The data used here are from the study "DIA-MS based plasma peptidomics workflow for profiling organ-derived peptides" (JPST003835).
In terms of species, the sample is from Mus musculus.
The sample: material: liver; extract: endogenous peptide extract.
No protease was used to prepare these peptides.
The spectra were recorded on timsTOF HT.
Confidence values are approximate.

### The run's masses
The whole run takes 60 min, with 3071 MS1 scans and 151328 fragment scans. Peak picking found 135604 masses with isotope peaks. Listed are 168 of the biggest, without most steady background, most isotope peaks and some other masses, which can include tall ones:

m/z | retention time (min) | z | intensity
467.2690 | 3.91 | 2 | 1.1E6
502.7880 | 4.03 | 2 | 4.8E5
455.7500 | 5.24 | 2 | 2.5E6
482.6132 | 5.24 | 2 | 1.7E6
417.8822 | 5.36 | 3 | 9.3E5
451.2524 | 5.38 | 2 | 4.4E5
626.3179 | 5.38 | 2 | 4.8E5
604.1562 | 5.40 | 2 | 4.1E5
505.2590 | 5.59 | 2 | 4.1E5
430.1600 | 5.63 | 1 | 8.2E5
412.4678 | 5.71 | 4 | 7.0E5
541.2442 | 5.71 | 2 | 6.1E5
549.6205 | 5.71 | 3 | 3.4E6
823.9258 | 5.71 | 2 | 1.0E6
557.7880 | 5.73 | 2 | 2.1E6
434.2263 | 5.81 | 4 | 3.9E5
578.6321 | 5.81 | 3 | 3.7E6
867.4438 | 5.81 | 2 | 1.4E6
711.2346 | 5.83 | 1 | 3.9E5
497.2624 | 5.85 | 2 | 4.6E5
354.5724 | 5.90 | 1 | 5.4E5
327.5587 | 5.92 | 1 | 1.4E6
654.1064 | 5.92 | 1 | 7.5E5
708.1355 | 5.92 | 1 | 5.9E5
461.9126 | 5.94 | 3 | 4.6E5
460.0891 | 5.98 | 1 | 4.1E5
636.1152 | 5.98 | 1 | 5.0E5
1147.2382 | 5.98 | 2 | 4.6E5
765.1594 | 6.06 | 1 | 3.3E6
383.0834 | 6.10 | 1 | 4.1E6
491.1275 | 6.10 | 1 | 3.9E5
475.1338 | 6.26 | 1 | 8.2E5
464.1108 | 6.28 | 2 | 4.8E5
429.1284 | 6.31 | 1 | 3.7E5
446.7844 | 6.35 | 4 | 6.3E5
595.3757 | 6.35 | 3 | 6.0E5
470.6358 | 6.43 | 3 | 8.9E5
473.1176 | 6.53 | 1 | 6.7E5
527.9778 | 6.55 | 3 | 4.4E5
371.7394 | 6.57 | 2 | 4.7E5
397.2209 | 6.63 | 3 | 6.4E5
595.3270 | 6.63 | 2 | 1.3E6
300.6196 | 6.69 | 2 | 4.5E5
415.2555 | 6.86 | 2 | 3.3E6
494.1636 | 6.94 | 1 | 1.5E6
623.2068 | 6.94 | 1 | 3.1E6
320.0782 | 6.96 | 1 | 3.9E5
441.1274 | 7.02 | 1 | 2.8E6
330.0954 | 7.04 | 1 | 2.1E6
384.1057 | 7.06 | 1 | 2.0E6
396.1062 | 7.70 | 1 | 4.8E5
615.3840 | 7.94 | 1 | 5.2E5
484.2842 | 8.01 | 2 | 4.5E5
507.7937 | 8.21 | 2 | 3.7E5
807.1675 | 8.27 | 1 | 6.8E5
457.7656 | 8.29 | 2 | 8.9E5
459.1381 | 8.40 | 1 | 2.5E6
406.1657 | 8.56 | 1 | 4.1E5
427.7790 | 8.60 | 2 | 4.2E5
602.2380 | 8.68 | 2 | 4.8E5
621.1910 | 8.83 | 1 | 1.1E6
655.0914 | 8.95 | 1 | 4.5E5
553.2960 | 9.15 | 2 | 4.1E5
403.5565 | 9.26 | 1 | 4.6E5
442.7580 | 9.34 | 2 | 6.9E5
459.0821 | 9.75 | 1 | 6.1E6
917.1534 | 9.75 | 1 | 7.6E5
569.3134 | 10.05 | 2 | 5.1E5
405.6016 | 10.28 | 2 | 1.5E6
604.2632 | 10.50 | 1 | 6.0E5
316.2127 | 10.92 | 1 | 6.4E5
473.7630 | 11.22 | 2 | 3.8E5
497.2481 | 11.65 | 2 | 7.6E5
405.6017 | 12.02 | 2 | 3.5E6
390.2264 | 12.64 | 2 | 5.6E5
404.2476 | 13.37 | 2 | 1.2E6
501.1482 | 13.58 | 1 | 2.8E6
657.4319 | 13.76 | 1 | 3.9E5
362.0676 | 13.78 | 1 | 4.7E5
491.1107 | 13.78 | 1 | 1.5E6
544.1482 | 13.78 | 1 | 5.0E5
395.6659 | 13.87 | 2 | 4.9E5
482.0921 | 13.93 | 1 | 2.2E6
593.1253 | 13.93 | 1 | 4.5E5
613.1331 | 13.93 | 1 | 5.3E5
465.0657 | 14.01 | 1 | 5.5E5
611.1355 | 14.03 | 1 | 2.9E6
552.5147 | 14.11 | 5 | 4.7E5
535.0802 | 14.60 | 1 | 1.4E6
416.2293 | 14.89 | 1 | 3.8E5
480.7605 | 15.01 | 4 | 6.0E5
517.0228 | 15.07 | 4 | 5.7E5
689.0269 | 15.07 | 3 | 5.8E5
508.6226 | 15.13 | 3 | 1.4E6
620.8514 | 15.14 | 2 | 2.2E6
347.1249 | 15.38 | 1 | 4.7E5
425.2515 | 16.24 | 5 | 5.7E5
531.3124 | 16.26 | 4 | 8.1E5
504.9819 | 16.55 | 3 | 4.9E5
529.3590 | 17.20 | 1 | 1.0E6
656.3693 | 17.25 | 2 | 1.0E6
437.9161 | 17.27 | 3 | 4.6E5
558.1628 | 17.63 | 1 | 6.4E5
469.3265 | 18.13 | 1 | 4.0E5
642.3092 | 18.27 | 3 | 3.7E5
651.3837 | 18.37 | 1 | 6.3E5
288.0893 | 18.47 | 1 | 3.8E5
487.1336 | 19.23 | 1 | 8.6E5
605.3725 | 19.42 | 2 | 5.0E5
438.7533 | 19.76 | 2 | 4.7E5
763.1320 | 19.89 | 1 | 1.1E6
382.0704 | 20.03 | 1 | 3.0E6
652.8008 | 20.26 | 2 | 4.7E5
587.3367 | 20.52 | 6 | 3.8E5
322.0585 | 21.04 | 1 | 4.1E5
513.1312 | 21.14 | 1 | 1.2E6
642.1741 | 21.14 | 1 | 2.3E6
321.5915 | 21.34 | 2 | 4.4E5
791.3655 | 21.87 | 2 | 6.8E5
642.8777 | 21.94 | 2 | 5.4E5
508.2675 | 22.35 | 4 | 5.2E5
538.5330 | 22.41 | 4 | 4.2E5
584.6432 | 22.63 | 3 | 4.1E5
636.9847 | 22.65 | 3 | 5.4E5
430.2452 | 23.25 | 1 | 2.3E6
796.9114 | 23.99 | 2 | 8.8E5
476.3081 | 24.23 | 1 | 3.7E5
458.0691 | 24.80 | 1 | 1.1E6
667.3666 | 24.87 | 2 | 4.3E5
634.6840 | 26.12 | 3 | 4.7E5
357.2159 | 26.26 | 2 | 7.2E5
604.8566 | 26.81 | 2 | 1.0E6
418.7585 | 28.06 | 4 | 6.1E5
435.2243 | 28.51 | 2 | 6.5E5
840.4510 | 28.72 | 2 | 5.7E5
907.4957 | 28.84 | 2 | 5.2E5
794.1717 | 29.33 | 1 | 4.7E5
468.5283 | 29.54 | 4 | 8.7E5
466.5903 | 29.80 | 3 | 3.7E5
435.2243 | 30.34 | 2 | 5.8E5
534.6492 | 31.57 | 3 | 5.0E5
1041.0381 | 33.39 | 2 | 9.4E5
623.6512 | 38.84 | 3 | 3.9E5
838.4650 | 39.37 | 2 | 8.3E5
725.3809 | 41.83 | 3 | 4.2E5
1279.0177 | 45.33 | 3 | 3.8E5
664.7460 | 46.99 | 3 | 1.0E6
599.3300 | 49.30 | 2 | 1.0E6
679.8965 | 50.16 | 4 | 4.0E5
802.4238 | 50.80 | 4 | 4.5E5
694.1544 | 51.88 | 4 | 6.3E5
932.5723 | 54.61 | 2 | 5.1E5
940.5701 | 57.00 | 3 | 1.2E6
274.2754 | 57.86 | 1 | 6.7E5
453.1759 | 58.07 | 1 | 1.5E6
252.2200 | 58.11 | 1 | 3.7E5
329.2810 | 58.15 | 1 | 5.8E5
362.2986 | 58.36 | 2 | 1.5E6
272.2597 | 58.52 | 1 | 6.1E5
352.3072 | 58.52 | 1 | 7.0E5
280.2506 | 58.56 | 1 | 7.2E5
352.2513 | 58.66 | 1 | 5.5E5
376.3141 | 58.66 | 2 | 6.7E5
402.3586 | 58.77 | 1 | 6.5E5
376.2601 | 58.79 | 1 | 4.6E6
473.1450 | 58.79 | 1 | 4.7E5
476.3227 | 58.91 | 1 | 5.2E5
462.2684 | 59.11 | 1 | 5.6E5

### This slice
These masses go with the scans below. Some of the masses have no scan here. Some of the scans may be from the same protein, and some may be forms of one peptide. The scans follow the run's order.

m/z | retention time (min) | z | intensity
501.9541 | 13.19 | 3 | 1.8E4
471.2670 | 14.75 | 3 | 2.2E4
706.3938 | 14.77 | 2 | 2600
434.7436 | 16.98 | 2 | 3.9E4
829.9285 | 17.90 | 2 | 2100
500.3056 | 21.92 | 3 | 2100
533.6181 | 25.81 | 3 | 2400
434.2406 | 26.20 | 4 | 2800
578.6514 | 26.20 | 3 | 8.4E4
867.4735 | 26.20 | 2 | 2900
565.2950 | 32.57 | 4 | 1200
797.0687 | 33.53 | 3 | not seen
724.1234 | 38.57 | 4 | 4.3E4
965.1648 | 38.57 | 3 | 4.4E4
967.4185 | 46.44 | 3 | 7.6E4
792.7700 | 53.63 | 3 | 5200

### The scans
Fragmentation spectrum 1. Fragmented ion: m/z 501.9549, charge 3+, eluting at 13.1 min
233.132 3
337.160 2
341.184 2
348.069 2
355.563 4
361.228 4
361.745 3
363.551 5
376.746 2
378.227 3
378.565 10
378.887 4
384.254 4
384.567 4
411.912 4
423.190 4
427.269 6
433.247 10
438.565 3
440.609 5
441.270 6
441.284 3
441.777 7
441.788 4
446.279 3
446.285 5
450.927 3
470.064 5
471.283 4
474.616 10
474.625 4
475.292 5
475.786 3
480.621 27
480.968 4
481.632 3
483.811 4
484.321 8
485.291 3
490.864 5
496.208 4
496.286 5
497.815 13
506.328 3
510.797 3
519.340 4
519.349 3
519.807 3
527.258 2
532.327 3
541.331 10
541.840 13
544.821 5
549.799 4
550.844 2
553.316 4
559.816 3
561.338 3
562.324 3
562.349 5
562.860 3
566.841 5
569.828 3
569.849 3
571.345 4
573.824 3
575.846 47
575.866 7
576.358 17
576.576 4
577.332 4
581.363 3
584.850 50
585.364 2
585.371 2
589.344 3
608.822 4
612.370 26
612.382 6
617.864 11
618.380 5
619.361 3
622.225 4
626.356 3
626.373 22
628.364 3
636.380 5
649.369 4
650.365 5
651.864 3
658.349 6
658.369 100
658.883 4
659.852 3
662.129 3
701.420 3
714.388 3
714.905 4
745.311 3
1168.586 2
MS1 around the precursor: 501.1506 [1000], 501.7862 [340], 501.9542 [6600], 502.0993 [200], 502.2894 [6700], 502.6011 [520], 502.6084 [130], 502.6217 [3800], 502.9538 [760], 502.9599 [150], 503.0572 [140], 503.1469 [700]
Fragment assignments:
423.190,y4
384.254,b7^2
441.270,b8^2 +N
497.815,b9^2 +I
541.331,b10^2 +S
584.850,b11^2 +S
658.369,b12^2 +M(ox)
714.905,b13^2 +L
532.327,b10-18^2
575.846,b11-18^2
649.369,b12-18^2
480.621,precursor-64^3
496.286,precursor-17^3
Proposed peptide: RAKGRVVNISSM(ox)LG (near certain)
Protein: D-beta-hydroxybutyrate dehydrogenase, mitochondrial (Bdh1, Q80XN0)

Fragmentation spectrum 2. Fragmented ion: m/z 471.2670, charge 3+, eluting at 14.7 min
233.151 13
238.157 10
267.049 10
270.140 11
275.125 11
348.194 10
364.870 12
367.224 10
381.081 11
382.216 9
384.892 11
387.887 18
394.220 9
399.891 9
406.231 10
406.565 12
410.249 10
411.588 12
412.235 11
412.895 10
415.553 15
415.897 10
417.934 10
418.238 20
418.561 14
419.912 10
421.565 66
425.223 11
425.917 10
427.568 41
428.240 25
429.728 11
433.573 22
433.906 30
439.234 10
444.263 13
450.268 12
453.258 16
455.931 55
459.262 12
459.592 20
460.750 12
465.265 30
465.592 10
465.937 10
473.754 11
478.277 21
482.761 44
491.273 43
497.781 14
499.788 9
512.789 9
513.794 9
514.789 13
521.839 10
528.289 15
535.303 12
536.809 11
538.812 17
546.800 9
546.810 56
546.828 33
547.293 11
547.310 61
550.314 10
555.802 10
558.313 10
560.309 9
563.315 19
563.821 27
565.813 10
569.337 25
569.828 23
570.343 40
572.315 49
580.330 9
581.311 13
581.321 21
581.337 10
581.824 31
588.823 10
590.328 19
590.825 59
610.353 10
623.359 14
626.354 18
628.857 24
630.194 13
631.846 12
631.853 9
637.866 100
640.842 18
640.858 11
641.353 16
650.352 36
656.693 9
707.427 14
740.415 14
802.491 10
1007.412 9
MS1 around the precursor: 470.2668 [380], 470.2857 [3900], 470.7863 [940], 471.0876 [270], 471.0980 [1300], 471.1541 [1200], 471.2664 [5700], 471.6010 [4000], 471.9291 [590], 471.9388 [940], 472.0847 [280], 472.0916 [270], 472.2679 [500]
Fragment assignments:
233.151,y2 +TI
535.303,y5 +SKS
512.789,y9^2
569.337,y10^2 +L
637.866,y11^2 +H
275.125,b2 +HH
482.761,b8^2
546.810,b9^2 +K
590.328,b10^2 +S
640.842,b11^2 +T
628.857,y11-18^2
626.354,b5-17
473.754,b8-18^2
581.321,b10-18^2
631.846,b11-18^2
465.265,precursor-18^3
465.592,precursor-17^3
547.310,b9^2 isotope
Proposed peptide: HHLRVSFSKSTI (near certain)
Protein: Polypyrimidine tract-binding protein 2 (Ptbp2, Q91Z31) (or a close relative)

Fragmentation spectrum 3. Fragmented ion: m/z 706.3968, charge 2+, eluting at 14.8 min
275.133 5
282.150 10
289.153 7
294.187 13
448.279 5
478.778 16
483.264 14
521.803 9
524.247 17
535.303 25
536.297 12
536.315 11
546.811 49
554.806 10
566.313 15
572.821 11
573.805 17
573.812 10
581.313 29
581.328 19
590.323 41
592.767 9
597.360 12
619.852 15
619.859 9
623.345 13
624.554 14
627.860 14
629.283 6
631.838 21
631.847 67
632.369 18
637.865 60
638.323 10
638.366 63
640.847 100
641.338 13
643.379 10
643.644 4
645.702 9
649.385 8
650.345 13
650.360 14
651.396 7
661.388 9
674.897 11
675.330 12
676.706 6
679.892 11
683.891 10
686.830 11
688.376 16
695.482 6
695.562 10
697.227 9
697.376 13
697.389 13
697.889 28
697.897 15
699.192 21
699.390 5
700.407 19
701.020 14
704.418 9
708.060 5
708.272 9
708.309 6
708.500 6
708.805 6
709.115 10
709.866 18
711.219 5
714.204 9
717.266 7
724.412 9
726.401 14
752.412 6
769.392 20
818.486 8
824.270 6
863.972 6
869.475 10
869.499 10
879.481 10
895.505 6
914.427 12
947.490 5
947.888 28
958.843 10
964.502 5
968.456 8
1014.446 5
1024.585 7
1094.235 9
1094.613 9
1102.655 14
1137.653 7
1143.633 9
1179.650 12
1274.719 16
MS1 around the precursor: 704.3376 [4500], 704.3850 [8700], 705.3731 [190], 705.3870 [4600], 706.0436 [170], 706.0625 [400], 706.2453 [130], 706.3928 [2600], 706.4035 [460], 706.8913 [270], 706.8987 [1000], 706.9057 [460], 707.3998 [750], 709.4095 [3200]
The same neutral mass as scan 2, in a different charge state and at about the same time. Shared peaks include that scan's b9^2, b10^2, b11^2, y5 and y11^2.
Fragment assignments:
448.279,y4
535.303,y5 +S
1024.585,y9
1137.653,y10 +L
1274.719,y11 +H
637.865,y11^2
643.379,b5
964.502,b8 +SFS
546.811,b9^2 +K
1179.650,b10 +S
590.323,b10^2
640.847,b11^2 +T
947.490,b8-17
581.313,b10-18^2
631.838,b11-18^2
697.389,precursor-18^2
697.889,precursor-17^2
638.366,y11^2 isotope
697.897,precursor-18^2 isotope
Proposed peptide: HHLRVSFSKSTI (near certain)
Protein: Polypyrimidine tract-binding protein 2 (Ptbp2, Q91Z31) (or a close relative)

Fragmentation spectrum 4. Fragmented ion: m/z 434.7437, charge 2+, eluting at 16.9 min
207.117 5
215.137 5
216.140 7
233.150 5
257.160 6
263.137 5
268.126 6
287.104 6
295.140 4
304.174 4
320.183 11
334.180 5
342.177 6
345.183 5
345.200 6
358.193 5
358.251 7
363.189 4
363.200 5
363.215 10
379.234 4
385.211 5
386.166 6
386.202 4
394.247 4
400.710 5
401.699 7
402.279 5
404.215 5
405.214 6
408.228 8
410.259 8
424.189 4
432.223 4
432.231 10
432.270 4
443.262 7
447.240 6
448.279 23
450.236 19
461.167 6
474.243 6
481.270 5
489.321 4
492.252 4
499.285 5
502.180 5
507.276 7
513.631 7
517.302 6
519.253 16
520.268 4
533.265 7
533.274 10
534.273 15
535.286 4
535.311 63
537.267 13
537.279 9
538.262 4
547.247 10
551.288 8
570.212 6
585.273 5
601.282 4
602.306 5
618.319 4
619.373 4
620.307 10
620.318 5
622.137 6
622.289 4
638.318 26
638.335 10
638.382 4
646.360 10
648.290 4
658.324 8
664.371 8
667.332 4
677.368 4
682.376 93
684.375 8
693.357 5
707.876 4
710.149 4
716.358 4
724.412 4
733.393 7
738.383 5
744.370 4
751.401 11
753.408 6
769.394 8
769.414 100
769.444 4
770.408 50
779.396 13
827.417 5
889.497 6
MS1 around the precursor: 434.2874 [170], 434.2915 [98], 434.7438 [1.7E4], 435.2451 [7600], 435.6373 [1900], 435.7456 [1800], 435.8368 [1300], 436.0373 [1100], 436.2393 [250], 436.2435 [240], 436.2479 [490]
Fragment assignments:
233.150,y2 +TI
320.183,y3 +S
448.279,y4 +K
535.311,y5 +S
682.376,y6 +F
769.414,y7 +S
385.211,y7^2
334.180,b3 +VSF
215.137,y2-18
517.302,y5-18
664.371,y6-18
751.401,y7-18
404.215,int. SKST
450.236,int. SFSK
Proposed peptide: VSFSKSTI (near certain)
Protein: Polypyrimidine tract-binding protein 2 (Ptbp2, Q91Z31) (or a close relative)

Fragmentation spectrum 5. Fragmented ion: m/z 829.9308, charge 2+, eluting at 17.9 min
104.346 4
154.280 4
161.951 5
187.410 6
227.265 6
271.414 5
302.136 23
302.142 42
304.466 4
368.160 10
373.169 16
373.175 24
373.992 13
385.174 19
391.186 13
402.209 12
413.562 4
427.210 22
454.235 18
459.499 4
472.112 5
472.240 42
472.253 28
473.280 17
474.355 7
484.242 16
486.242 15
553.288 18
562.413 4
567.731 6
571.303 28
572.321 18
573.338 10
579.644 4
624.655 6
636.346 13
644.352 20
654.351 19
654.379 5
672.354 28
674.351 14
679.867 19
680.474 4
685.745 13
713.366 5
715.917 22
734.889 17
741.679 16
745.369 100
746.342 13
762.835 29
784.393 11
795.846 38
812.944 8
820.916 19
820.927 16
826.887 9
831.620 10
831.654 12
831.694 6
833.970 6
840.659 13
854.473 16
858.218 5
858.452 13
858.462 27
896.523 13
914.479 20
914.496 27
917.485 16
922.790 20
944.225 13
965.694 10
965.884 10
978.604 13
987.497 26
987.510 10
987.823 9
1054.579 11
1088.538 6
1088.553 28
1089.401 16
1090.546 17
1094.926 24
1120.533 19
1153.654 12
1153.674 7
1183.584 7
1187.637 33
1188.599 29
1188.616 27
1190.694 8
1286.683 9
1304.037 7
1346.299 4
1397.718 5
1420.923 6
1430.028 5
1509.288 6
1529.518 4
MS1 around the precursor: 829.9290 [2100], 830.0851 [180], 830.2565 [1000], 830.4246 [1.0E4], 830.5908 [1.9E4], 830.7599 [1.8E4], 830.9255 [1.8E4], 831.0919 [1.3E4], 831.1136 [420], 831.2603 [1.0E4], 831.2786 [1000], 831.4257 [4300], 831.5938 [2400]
Fragment assignments:
391.186,y3 +EKD
745.369,y6 +PKE
858.452,y7 +I
987.497,y8 +E
1088.553,y9 +T
1187.637,y10 +V
1286.683,y11 +V
302.136,b3 +TAE
373.175,b4 +A
472.240,b5 +V
571.303,b6 +V
672.354,b7 +T
914.479,b9 +EI
1397.718,b13
373.169,y3-18
734.889,y13-18^2
454.235,b5-18
553.288,b6-18
654.351,b7-18
820.927,precursor-18^2
484.242,int. PKEE
Proposed peptide: TAEAVVTEIPKEEKD (near certain)
Protein: 60 kDa heat shock protein, mitochondrial (Hspd1, P63038)

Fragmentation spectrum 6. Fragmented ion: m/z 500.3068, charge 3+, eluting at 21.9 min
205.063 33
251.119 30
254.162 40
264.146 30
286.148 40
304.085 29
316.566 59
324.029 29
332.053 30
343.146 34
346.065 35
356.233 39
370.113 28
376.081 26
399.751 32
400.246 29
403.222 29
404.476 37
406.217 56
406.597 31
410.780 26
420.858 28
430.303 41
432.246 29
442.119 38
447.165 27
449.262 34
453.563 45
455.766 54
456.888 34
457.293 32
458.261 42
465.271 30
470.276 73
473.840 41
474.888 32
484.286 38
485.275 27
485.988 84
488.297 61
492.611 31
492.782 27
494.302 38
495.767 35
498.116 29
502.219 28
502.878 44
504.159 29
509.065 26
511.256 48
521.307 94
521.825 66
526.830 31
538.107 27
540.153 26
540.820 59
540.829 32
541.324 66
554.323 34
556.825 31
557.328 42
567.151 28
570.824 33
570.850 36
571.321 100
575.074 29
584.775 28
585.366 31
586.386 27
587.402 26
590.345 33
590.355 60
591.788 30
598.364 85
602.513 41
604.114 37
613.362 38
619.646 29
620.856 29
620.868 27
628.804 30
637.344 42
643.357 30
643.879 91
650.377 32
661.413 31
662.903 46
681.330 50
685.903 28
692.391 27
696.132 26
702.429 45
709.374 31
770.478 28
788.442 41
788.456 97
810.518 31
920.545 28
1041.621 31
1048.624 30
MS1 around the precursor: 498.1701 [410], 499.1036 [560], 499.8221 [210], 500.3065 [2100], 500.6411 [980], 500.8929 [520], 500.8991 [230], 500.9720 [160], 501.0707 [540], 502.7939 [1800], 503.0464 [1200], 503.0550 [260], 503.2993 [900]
Fragment assignments:
430.303,y4
586.386,y6 +GV
788.456,y8 +SD
457.293,y13^3
286.148,b2 +ER
470.276,b4 +LA
598.364,b5 +K
356.233,b6^2 +L
399.751,b7^2 +S
570.824,b11^2
494.302,precursor-18^3
Proposed peptide: ERLAKLSDGVAVLK (very likely)
Protein: 60 kDa heat shock protein, mitochondrial (Hspd1, P63038)

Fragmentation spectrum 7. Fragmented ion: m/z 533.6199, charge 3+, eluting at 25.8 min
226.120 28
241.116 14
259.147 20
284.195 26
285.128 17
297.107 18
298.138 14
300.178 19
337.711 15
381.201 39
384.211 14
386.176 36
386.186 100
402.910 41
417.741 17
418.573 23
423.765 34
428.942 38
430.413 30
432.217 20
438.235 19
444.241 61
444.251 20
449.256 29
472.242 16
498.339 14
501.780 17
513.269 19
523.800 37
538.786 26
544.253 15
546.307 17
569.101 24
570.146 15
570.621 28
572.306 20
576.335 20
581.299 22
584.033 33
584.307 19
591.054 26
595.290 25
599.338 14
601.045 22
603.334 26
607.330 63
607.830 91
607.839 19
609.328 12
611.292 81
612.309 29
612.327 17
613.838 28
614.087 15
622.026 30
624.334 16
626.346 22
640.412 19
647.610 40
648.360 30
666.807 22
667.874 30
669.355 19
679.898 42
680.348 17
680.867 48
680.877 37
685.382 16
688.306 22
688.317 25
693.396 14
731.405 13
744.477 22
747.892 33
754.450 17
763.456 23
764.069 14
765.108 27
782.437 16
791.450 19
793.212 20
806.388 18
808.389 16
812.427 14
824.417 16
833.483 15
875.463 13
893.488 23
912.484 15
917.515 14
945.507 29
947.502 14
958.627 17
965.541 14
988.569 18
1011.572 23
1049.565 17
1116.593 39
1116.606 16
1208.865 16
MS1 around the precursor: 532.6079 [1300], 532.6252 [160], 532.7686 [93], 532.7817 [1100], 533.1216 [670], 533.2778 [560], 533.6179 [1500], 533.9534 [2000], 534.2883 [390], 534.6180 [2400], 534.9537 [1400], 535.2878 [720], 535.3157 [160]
Fragment assignments:
432.217,y3 +YIH
875.463,y7
438.235,y7^2
1116.606,y10 +GAI
607.330,y11^2 +P
680.867,y12^2 +F
386.186,b3 +THF
611.292,b6 +PGA
584.307,b11^2
607.830,y11^2 isotope
Proposed peptide: THFPGAISDKIYIH (very likely)
Protein: D-beta-hydroxybutyrate dehydrogenase, mitochondrial (Bdh1, Q80XN0)

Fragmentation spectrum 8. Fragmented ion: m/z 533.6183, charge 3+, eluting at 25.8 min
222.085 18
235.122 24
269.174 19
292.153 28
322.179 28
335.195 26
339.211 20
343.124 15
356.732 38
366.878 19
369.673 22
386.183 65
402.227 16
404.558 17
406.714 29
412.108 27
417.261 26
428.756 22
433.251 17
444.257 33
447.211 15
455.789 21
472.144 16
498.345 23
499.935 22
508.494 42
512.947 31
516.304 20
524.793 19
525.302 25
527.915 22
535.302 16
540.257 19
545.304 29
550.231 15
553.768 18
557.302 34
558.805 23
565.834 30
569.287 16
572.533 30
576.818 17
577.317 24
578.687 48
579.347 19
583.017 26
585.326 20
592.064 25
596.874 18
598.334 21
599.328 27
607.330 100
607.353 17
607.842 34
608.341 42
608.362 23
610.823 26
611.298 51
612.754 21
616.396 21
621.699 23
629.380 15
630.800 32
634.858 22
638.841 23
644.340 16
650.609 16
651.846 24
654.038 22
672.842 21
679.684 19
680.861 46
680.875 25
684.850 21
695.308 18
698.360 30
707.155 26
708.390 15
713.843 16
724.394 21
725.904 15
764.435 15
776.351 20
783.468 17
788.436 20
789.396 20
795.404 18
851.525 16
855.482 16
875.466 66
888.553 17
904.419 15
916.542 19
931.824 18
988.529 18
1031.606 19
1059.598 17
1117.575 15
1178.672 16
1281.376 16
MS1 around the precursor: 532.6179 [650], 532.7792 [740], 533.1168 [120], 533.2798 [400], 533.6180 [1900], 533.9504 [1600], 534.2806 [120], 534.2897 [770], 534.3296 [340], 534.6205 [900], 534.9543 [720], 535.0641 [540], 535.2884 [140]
Same precursor as scan 7 and at about the same time. Recurring here: scan 7's b3, b6, y7, y11^2 and y12^2.
Fragment assignments:
545.304,y4
788.436,y6 +DK
875.466,y7 +S
988.529,y8 +I
1059.598,y9 +A
558.805,y10^2 +G
607.330,y11^2 +P
680.861,y12^2 +F
499.935,y13^3 +H
386.183,b3 +THF
540.257,b5 +PG
611.298,b6 +A
598.334,y11-18^2
Proposed peptide: THFPGAISDKIYIH (near certain)
Protein: D-beta-hydroxybutyrate dehydrogenase, mitochondrial (Bdh1, Q80XN0)

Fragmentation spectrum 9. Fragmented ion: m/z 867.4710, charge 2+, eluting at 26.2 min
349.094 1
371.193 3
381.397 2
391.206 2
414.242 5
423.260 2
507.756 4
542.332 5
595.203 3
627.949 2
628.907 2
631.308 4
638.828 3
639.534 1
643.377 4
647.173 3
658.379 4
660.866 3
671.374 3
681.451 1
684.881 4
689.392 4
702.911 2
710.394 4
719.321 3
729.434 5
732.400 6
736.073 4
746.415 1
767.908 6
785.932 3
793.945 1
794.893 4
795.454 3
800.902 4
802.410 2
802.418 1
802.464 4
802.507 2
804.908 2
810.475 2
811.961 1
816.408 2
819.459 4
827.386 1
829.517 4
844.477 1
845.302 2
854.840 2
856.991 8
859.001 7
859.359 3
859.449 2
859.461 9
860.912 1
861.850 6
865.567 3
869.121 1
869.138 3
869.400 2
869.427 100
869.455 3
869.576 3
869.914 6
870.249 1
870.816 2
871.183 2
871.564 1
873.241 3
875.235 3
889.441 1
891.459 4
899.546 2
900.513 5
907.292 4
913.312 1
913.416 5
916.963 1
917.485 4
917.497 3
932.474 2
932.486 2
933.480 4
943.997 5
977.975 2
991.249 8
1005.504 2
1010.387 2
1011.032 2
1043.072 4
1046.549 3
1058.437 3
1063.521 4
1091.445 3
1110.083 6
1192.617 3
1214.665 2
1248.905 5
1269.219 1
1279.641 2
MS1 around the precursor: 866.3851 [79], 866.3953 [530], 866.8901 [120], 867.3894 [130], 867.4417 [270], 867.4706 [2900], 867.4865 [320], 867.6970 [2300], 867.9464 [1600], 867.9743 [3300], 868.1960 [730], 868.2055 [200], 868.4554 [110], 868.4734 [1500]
Fragment assignments:
391.206,y3 +MLQ
802.464,y7
917.485,y8 +D
1192.617,y11 +FGA
660.866,y12^2 +K
710.394,y13^2 +V
767.908,y14^2 +D
414.242,b4
542.332,b5 +K
689.392,b6 +F
746.415,b7 +G
932.486,b9 +AD
671.374,b6-18
785.932,b15-17^2
Proposed peptide: AKDVKFGADARALMLQ (very likely)
Protein: 60 kDa heat shock protein, mitochondrial (Hspd1, P63038)

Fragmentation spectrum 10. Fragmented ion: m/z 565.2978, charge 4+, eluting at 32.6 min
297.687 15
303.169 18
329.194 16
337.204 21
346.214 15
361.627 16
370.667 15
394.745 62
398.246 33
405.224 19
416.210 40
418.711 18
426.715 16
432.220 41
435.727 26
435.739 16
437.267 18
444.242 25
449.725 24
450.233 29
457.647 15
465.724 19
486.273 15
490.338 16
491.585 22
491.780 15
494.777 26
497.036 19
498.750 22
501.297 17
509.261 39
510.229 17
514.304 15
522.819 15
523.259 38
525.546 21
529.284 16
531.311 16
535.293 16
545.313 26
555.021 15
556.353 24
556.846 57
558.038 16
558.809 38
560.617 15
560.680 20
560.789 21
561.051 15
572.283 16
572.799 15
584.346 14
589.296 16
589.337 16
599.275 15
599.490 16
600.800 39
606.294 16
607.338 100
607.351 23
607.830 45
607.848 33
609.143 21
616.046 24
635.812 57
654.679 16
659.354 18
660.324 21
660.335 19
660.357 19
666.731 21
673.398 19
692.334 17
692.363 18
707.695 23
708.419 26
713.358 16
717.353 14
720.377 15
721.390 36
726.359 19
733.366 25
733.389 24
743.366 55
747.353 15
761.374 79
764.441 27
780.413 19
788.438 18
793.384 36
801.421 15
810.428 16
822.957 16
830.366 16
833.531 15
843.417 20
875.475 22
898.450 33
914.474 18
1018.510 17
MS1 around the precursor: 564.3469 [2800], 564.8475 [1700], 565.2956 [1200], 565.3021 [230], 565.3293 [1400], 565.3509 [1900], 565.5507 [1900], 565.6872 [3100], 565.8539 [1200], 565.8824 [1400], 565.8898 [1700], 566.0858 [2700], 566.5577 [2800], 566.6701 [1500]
Against scan 7, the neutral mass is about 659.32 Da heavier. Shared peaks include that scan's y3, y7 and y11^2.
Fragment assignments:
432.220,y3 +YIH
545.313,y4 +I
673.398,y5 +K
337.204,y5^2
788.438,y6 +D
875.475,y7 +S
494.777,y8^2 +I
558.809,y10^2 +GA
607.338,y11^2 +P
405.224,y11^3
416.210,b3 +RMQ
529.284,b4 +I
660.335,b5 +M
761.374,b6 +T
898.450,b7 +H
449.725,b7^2
523.259,b8^2 +F
635.812,b11^2 +PGA
692.363,b12^2 +I
793.384,b14^2 +SD
486.273,y8-17^2
743.366,b6-18
501.297,a4
733.389,a6
560.789,precursor-18^4
Proposed peptide: RMQIMTHFPGAISDKIYIH (near certain)
Protein: D-beta-hydroxybutyrate dehydrogenase, mitochondrial (Bdh1, Q80XN0)

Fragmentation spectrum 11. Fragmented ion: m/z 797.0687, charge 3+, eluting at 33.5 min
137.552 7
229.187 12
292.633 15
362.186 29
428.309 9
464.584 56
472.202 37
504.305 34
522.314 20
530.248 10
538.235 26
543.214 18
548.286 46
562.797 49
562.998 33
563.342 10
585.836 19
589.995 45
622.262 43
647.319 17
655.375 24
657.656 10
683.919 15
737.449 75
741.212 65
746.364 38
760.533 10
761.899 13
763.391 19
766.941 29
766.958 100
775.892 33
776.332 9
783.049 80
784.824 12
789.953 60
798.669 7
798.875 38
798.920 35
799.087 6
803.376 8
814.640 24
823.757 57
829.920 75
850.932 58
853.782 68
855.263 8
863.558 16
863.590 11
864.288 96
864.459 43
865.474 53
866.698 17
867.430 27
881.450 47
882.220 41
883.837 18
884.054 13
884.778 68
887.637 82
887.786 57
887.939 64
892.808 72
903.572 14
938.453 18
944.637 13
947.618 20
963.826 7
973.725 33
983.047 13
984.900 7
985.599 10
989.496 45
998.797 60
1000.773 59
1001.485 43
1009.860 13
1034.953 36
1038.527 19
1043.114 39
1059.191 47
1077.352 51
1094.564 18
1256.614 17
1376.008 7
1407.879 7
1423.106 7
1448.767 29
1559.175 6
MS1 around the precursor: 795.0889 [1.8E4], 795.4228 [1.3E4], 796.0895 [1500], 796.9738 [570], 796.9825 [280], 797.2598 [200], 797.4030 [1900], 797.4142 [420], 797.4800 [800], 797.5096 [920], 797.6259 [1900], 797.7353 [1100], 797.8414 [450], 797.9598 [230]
Fragment assignments: no assignments
Proposed peptide: no confident match

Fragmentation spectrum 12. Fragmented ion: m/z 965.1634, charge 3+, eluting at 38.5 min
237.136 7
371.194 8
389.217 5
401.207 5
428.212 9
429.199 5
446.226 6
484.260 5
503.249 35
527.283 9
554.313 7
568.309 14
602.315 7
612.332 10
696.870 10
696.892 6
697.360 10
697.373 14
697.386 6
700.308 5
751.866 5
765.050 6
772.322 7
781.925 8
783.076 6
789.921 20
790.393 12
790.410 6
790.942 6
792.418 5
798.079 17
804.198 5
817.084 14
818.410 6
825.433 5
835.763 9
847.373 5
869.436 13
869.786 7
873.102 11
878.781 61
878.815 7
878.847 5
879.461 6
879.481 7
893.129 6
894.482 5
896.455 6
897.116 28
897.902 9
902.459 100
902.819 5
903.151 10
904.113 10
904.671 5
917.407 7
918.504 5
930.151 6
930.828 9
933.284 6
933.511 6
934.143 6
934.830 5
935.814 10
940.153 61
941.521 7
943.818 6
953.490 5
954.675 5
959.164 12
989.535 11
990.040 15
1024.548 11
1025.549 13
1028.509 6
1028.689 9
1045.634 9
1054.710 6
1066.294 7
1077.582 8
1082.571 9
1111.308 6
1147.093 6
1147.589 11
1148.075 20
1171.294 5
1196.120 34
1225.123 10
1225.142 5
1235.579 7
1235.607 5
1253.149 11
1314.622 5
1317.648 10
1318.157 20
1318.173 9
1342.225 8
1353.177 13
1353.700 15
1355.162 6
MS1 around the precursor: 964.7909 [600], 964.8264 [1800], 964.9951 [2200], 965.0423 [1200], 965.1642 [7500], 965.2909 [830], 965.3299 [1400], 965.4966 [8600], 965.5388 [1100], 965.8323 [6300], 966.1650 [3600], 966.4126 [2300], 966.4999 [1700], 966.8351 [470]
Fragment assignments:
503.249,y5
835.763,y21^3
389.217,b3 +LM(ox)K
1082.571,b17^2
1196.120,b19^2 +LN
1253.149,b20^2 +N
1317.648,b21^2 +E
1353.177,b22^2 +A
371.194,y4-18
959.164,precursor-18^3
1318.157,b21^2 isotope
Proposed peptide: LM(ox)KYTNLVTGWQYRFFVLNNEAGL (very likely)
Protein: Oxysterol-binding protein-related protein 11 (Osbpl11, Q8CI95)

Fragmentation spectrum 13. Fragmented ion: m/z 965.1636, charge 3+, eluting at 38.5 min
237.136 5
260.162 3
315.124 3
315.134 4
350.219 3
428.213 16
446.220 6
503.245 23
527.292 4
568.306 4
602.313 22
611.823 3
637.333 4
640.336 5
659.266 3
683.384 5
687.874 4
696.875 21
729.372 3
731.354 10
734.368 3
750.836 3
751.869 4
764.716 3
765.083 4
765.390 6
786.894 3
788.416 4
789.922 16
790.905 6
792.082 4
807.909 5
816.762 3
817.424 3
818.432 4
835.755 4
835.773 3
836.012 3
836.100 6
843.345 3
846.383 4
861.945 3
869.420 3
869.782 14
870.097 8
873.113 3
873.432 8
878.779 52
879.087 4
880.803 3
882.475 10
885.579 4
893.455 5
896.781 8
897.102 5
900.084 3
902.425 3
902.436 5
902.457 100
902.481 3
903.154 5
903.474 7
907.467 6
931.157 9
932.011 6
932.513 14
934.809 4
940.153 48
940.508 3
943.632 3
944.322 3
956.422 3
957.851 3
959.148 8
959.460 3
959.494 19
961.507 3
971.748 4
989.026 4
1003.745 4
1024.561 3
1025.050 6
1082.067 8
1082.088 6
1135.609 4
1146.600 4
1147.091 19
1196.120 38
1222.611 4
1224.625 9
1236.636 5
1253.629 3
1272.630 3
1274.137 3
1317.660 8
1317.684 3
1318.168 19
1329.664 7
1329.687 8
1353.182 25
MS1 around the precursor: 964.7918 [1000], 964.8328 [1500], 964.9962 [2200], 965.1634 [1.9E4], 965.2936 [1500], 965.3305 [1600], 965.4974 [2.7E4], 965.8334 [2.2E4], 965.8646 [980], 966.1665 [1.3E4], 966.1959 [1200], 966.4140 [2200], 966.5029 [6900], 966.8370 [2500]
Same precursor as scan 12 and at about the same time. The peaks in common include that scan's b19^2, b21^2, b22^2, y5 and y21^3.
Fragment assignments:
260.162,y3 +AGL
503.245,y5 +NE
640.336,y11^2
907.467,y15^2
835.755,y21^3
807.909,b13^2
959.494,b15^2 +RF
1196.120,b19^2
1317.660,b21^2 +NE
1353.182,b22^2 +A
961.507,b8-18
959.148,precursor-18^3
1318.168,b21^2 isotope
Proposed peptide: LM(ox)KYTNLVTGWQYRFFVLNNEAGL (very likely)
Protein: Oxysterol-binding protein-related protein 11 (Osbpl11, Q8CI95)

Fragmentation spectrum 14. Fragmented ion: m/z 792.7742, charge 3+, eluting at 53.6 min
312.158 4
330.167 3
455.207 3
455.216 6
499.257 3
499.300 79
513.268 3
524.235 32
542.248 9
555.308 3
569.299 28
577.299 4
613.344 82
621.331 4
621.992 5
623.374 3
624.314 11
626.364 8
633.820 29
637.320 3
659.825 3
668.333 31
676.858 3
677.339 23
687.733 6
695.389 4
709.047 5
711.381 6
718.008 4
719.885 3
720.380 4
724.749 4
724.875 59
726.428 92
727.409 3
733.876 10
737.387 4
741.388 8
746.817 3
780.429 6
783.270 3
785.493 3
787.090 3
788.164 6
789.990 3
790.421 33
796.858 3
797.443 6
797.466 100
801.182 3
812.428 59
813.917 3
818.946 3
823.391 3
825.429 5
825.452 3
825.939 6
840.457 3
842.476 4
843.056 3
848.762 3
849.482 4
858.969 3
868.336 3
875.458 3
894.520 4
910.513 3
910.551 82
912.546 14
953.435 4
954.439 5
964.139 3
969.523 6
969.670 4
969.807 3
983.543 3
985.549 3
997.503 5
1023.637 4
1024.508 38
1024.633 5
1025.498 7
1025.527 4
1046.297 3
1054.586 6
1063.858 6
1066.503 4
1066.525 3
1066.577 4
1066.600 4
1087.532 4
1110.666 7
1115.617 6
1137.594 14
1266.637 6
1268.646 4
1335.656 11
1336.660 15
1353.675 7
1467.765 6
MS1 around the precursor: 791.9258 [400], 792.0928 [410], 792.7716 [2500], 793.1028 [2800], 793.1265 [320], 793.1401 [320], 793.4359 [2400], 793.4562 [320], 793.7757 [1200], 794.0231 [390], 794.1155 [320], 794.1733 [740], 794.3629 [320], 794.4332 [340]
Fragment assignments:
499.300,y4
613.344,y5 +N
726.428,y6 +L
797.466,y7 +A
910.551,y8 +L
1023.637,y9 +I
1110.666,y10 +S
626.364,b6
741.388,b7 +D
812.428,b8 +A
1024.508,b10 +PD
1137.594,b11 +I
569.299,b11^2
1266.637,b12 +E
633.820,b12^2
1353.675,b13 +S
677.339,b13^2
733.876,b14^2 +I
790.421,b15^2 +L
825.939,b16^2 +A
1115.617,b21^2
1335.656,b13-18
668.333,b13-18^2
724.875,b14-18^2
787.090,precursor-17^3
312.158,int. IES-18
330.167,int. IES
455.216,int. PDIE
542.248,int. PDIES
1024.633,y9 isotope
1336.660,b13-18 isotope
Proposed peptide: (ac)-AGVLSRDAPDIESILALNPRVQ (near certain)
Protein: Dihydropyrimidine dehydrogenase [NADP(+)] (Dpyd, Q8CHR6)

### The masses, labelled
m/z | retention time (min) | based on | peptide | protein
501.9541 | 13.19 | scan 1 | RAKGRVVNISSM(ox)LG | Bdh1
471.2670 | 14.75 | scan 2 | HHLRVSFSKSTI | Ptbp2 (or a close relative)
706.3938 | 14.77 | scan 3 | HHLRVSFSKSTI | Ptbp2 (or a close relative)
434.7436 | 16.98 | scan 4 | VSFSKSTI | Ptbp2 (or a close relative)
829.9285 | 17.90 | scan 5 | TAEAVVTEIPKEEKD | Hspd1
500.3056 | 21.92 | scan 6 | ERLAKLSDGVAVLK | Hspd1
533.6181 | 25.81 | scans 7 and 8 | THFPGAISDKIYIH | Bdh1
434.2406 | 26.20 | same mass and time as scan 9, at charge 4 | AKDVKFGADARALMLQ | Hspd1
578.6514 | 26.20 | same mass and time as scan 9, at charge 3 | AKDVKFGADARALMLQ | Hspd1
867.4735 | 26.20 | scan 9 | AKDVKFGADARALMLQ | Hspd1
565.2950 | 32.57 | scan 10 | RMQIMTHFPGAISDKIYIH | Bdh1
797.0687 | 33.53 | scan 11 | unassigned | -
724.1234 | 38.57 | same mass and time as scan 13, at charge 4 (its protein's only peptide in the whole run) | LM(ox)KYTNLVTGWQYRFFVLNNEAGL | Osbpl11 (rests on one peptide)
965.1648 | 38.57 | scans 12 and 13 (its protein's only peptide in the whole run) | LM(ox)KYTNLVTGWQYRFFVLNNEAGL | Osbpl11 (rests on one peptide)
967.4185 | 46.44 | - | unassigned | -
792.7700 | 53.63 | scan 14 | (ac)-AGVLSRDAPDIESILALNPRVQ | Dpyd

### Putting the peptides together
- Scans 1, 7, 8 and 10: 3 peptides of D-beta-hydroxybutyrate dehydrogenase, mitochondrial (Bdh1, Q80XN0). These scans cover residues 185-198 and 325-343 of its 343 residues.
- Scans 2, 3 and 4: 2 peptides of Polypyrimidine tract-binding protein 2 (Ptbp2, Q91Z31). These scans cover residues 520-531 of its 531 residues. Each could also come from a close relative.
- Scans 5, 6 and 9: 3 peptides of 60 kDa heat shock protein, mitochondrial (Hspd1, P63038). These scans cover residues 27-42, 392-405 and 541-555 of its 573 residues.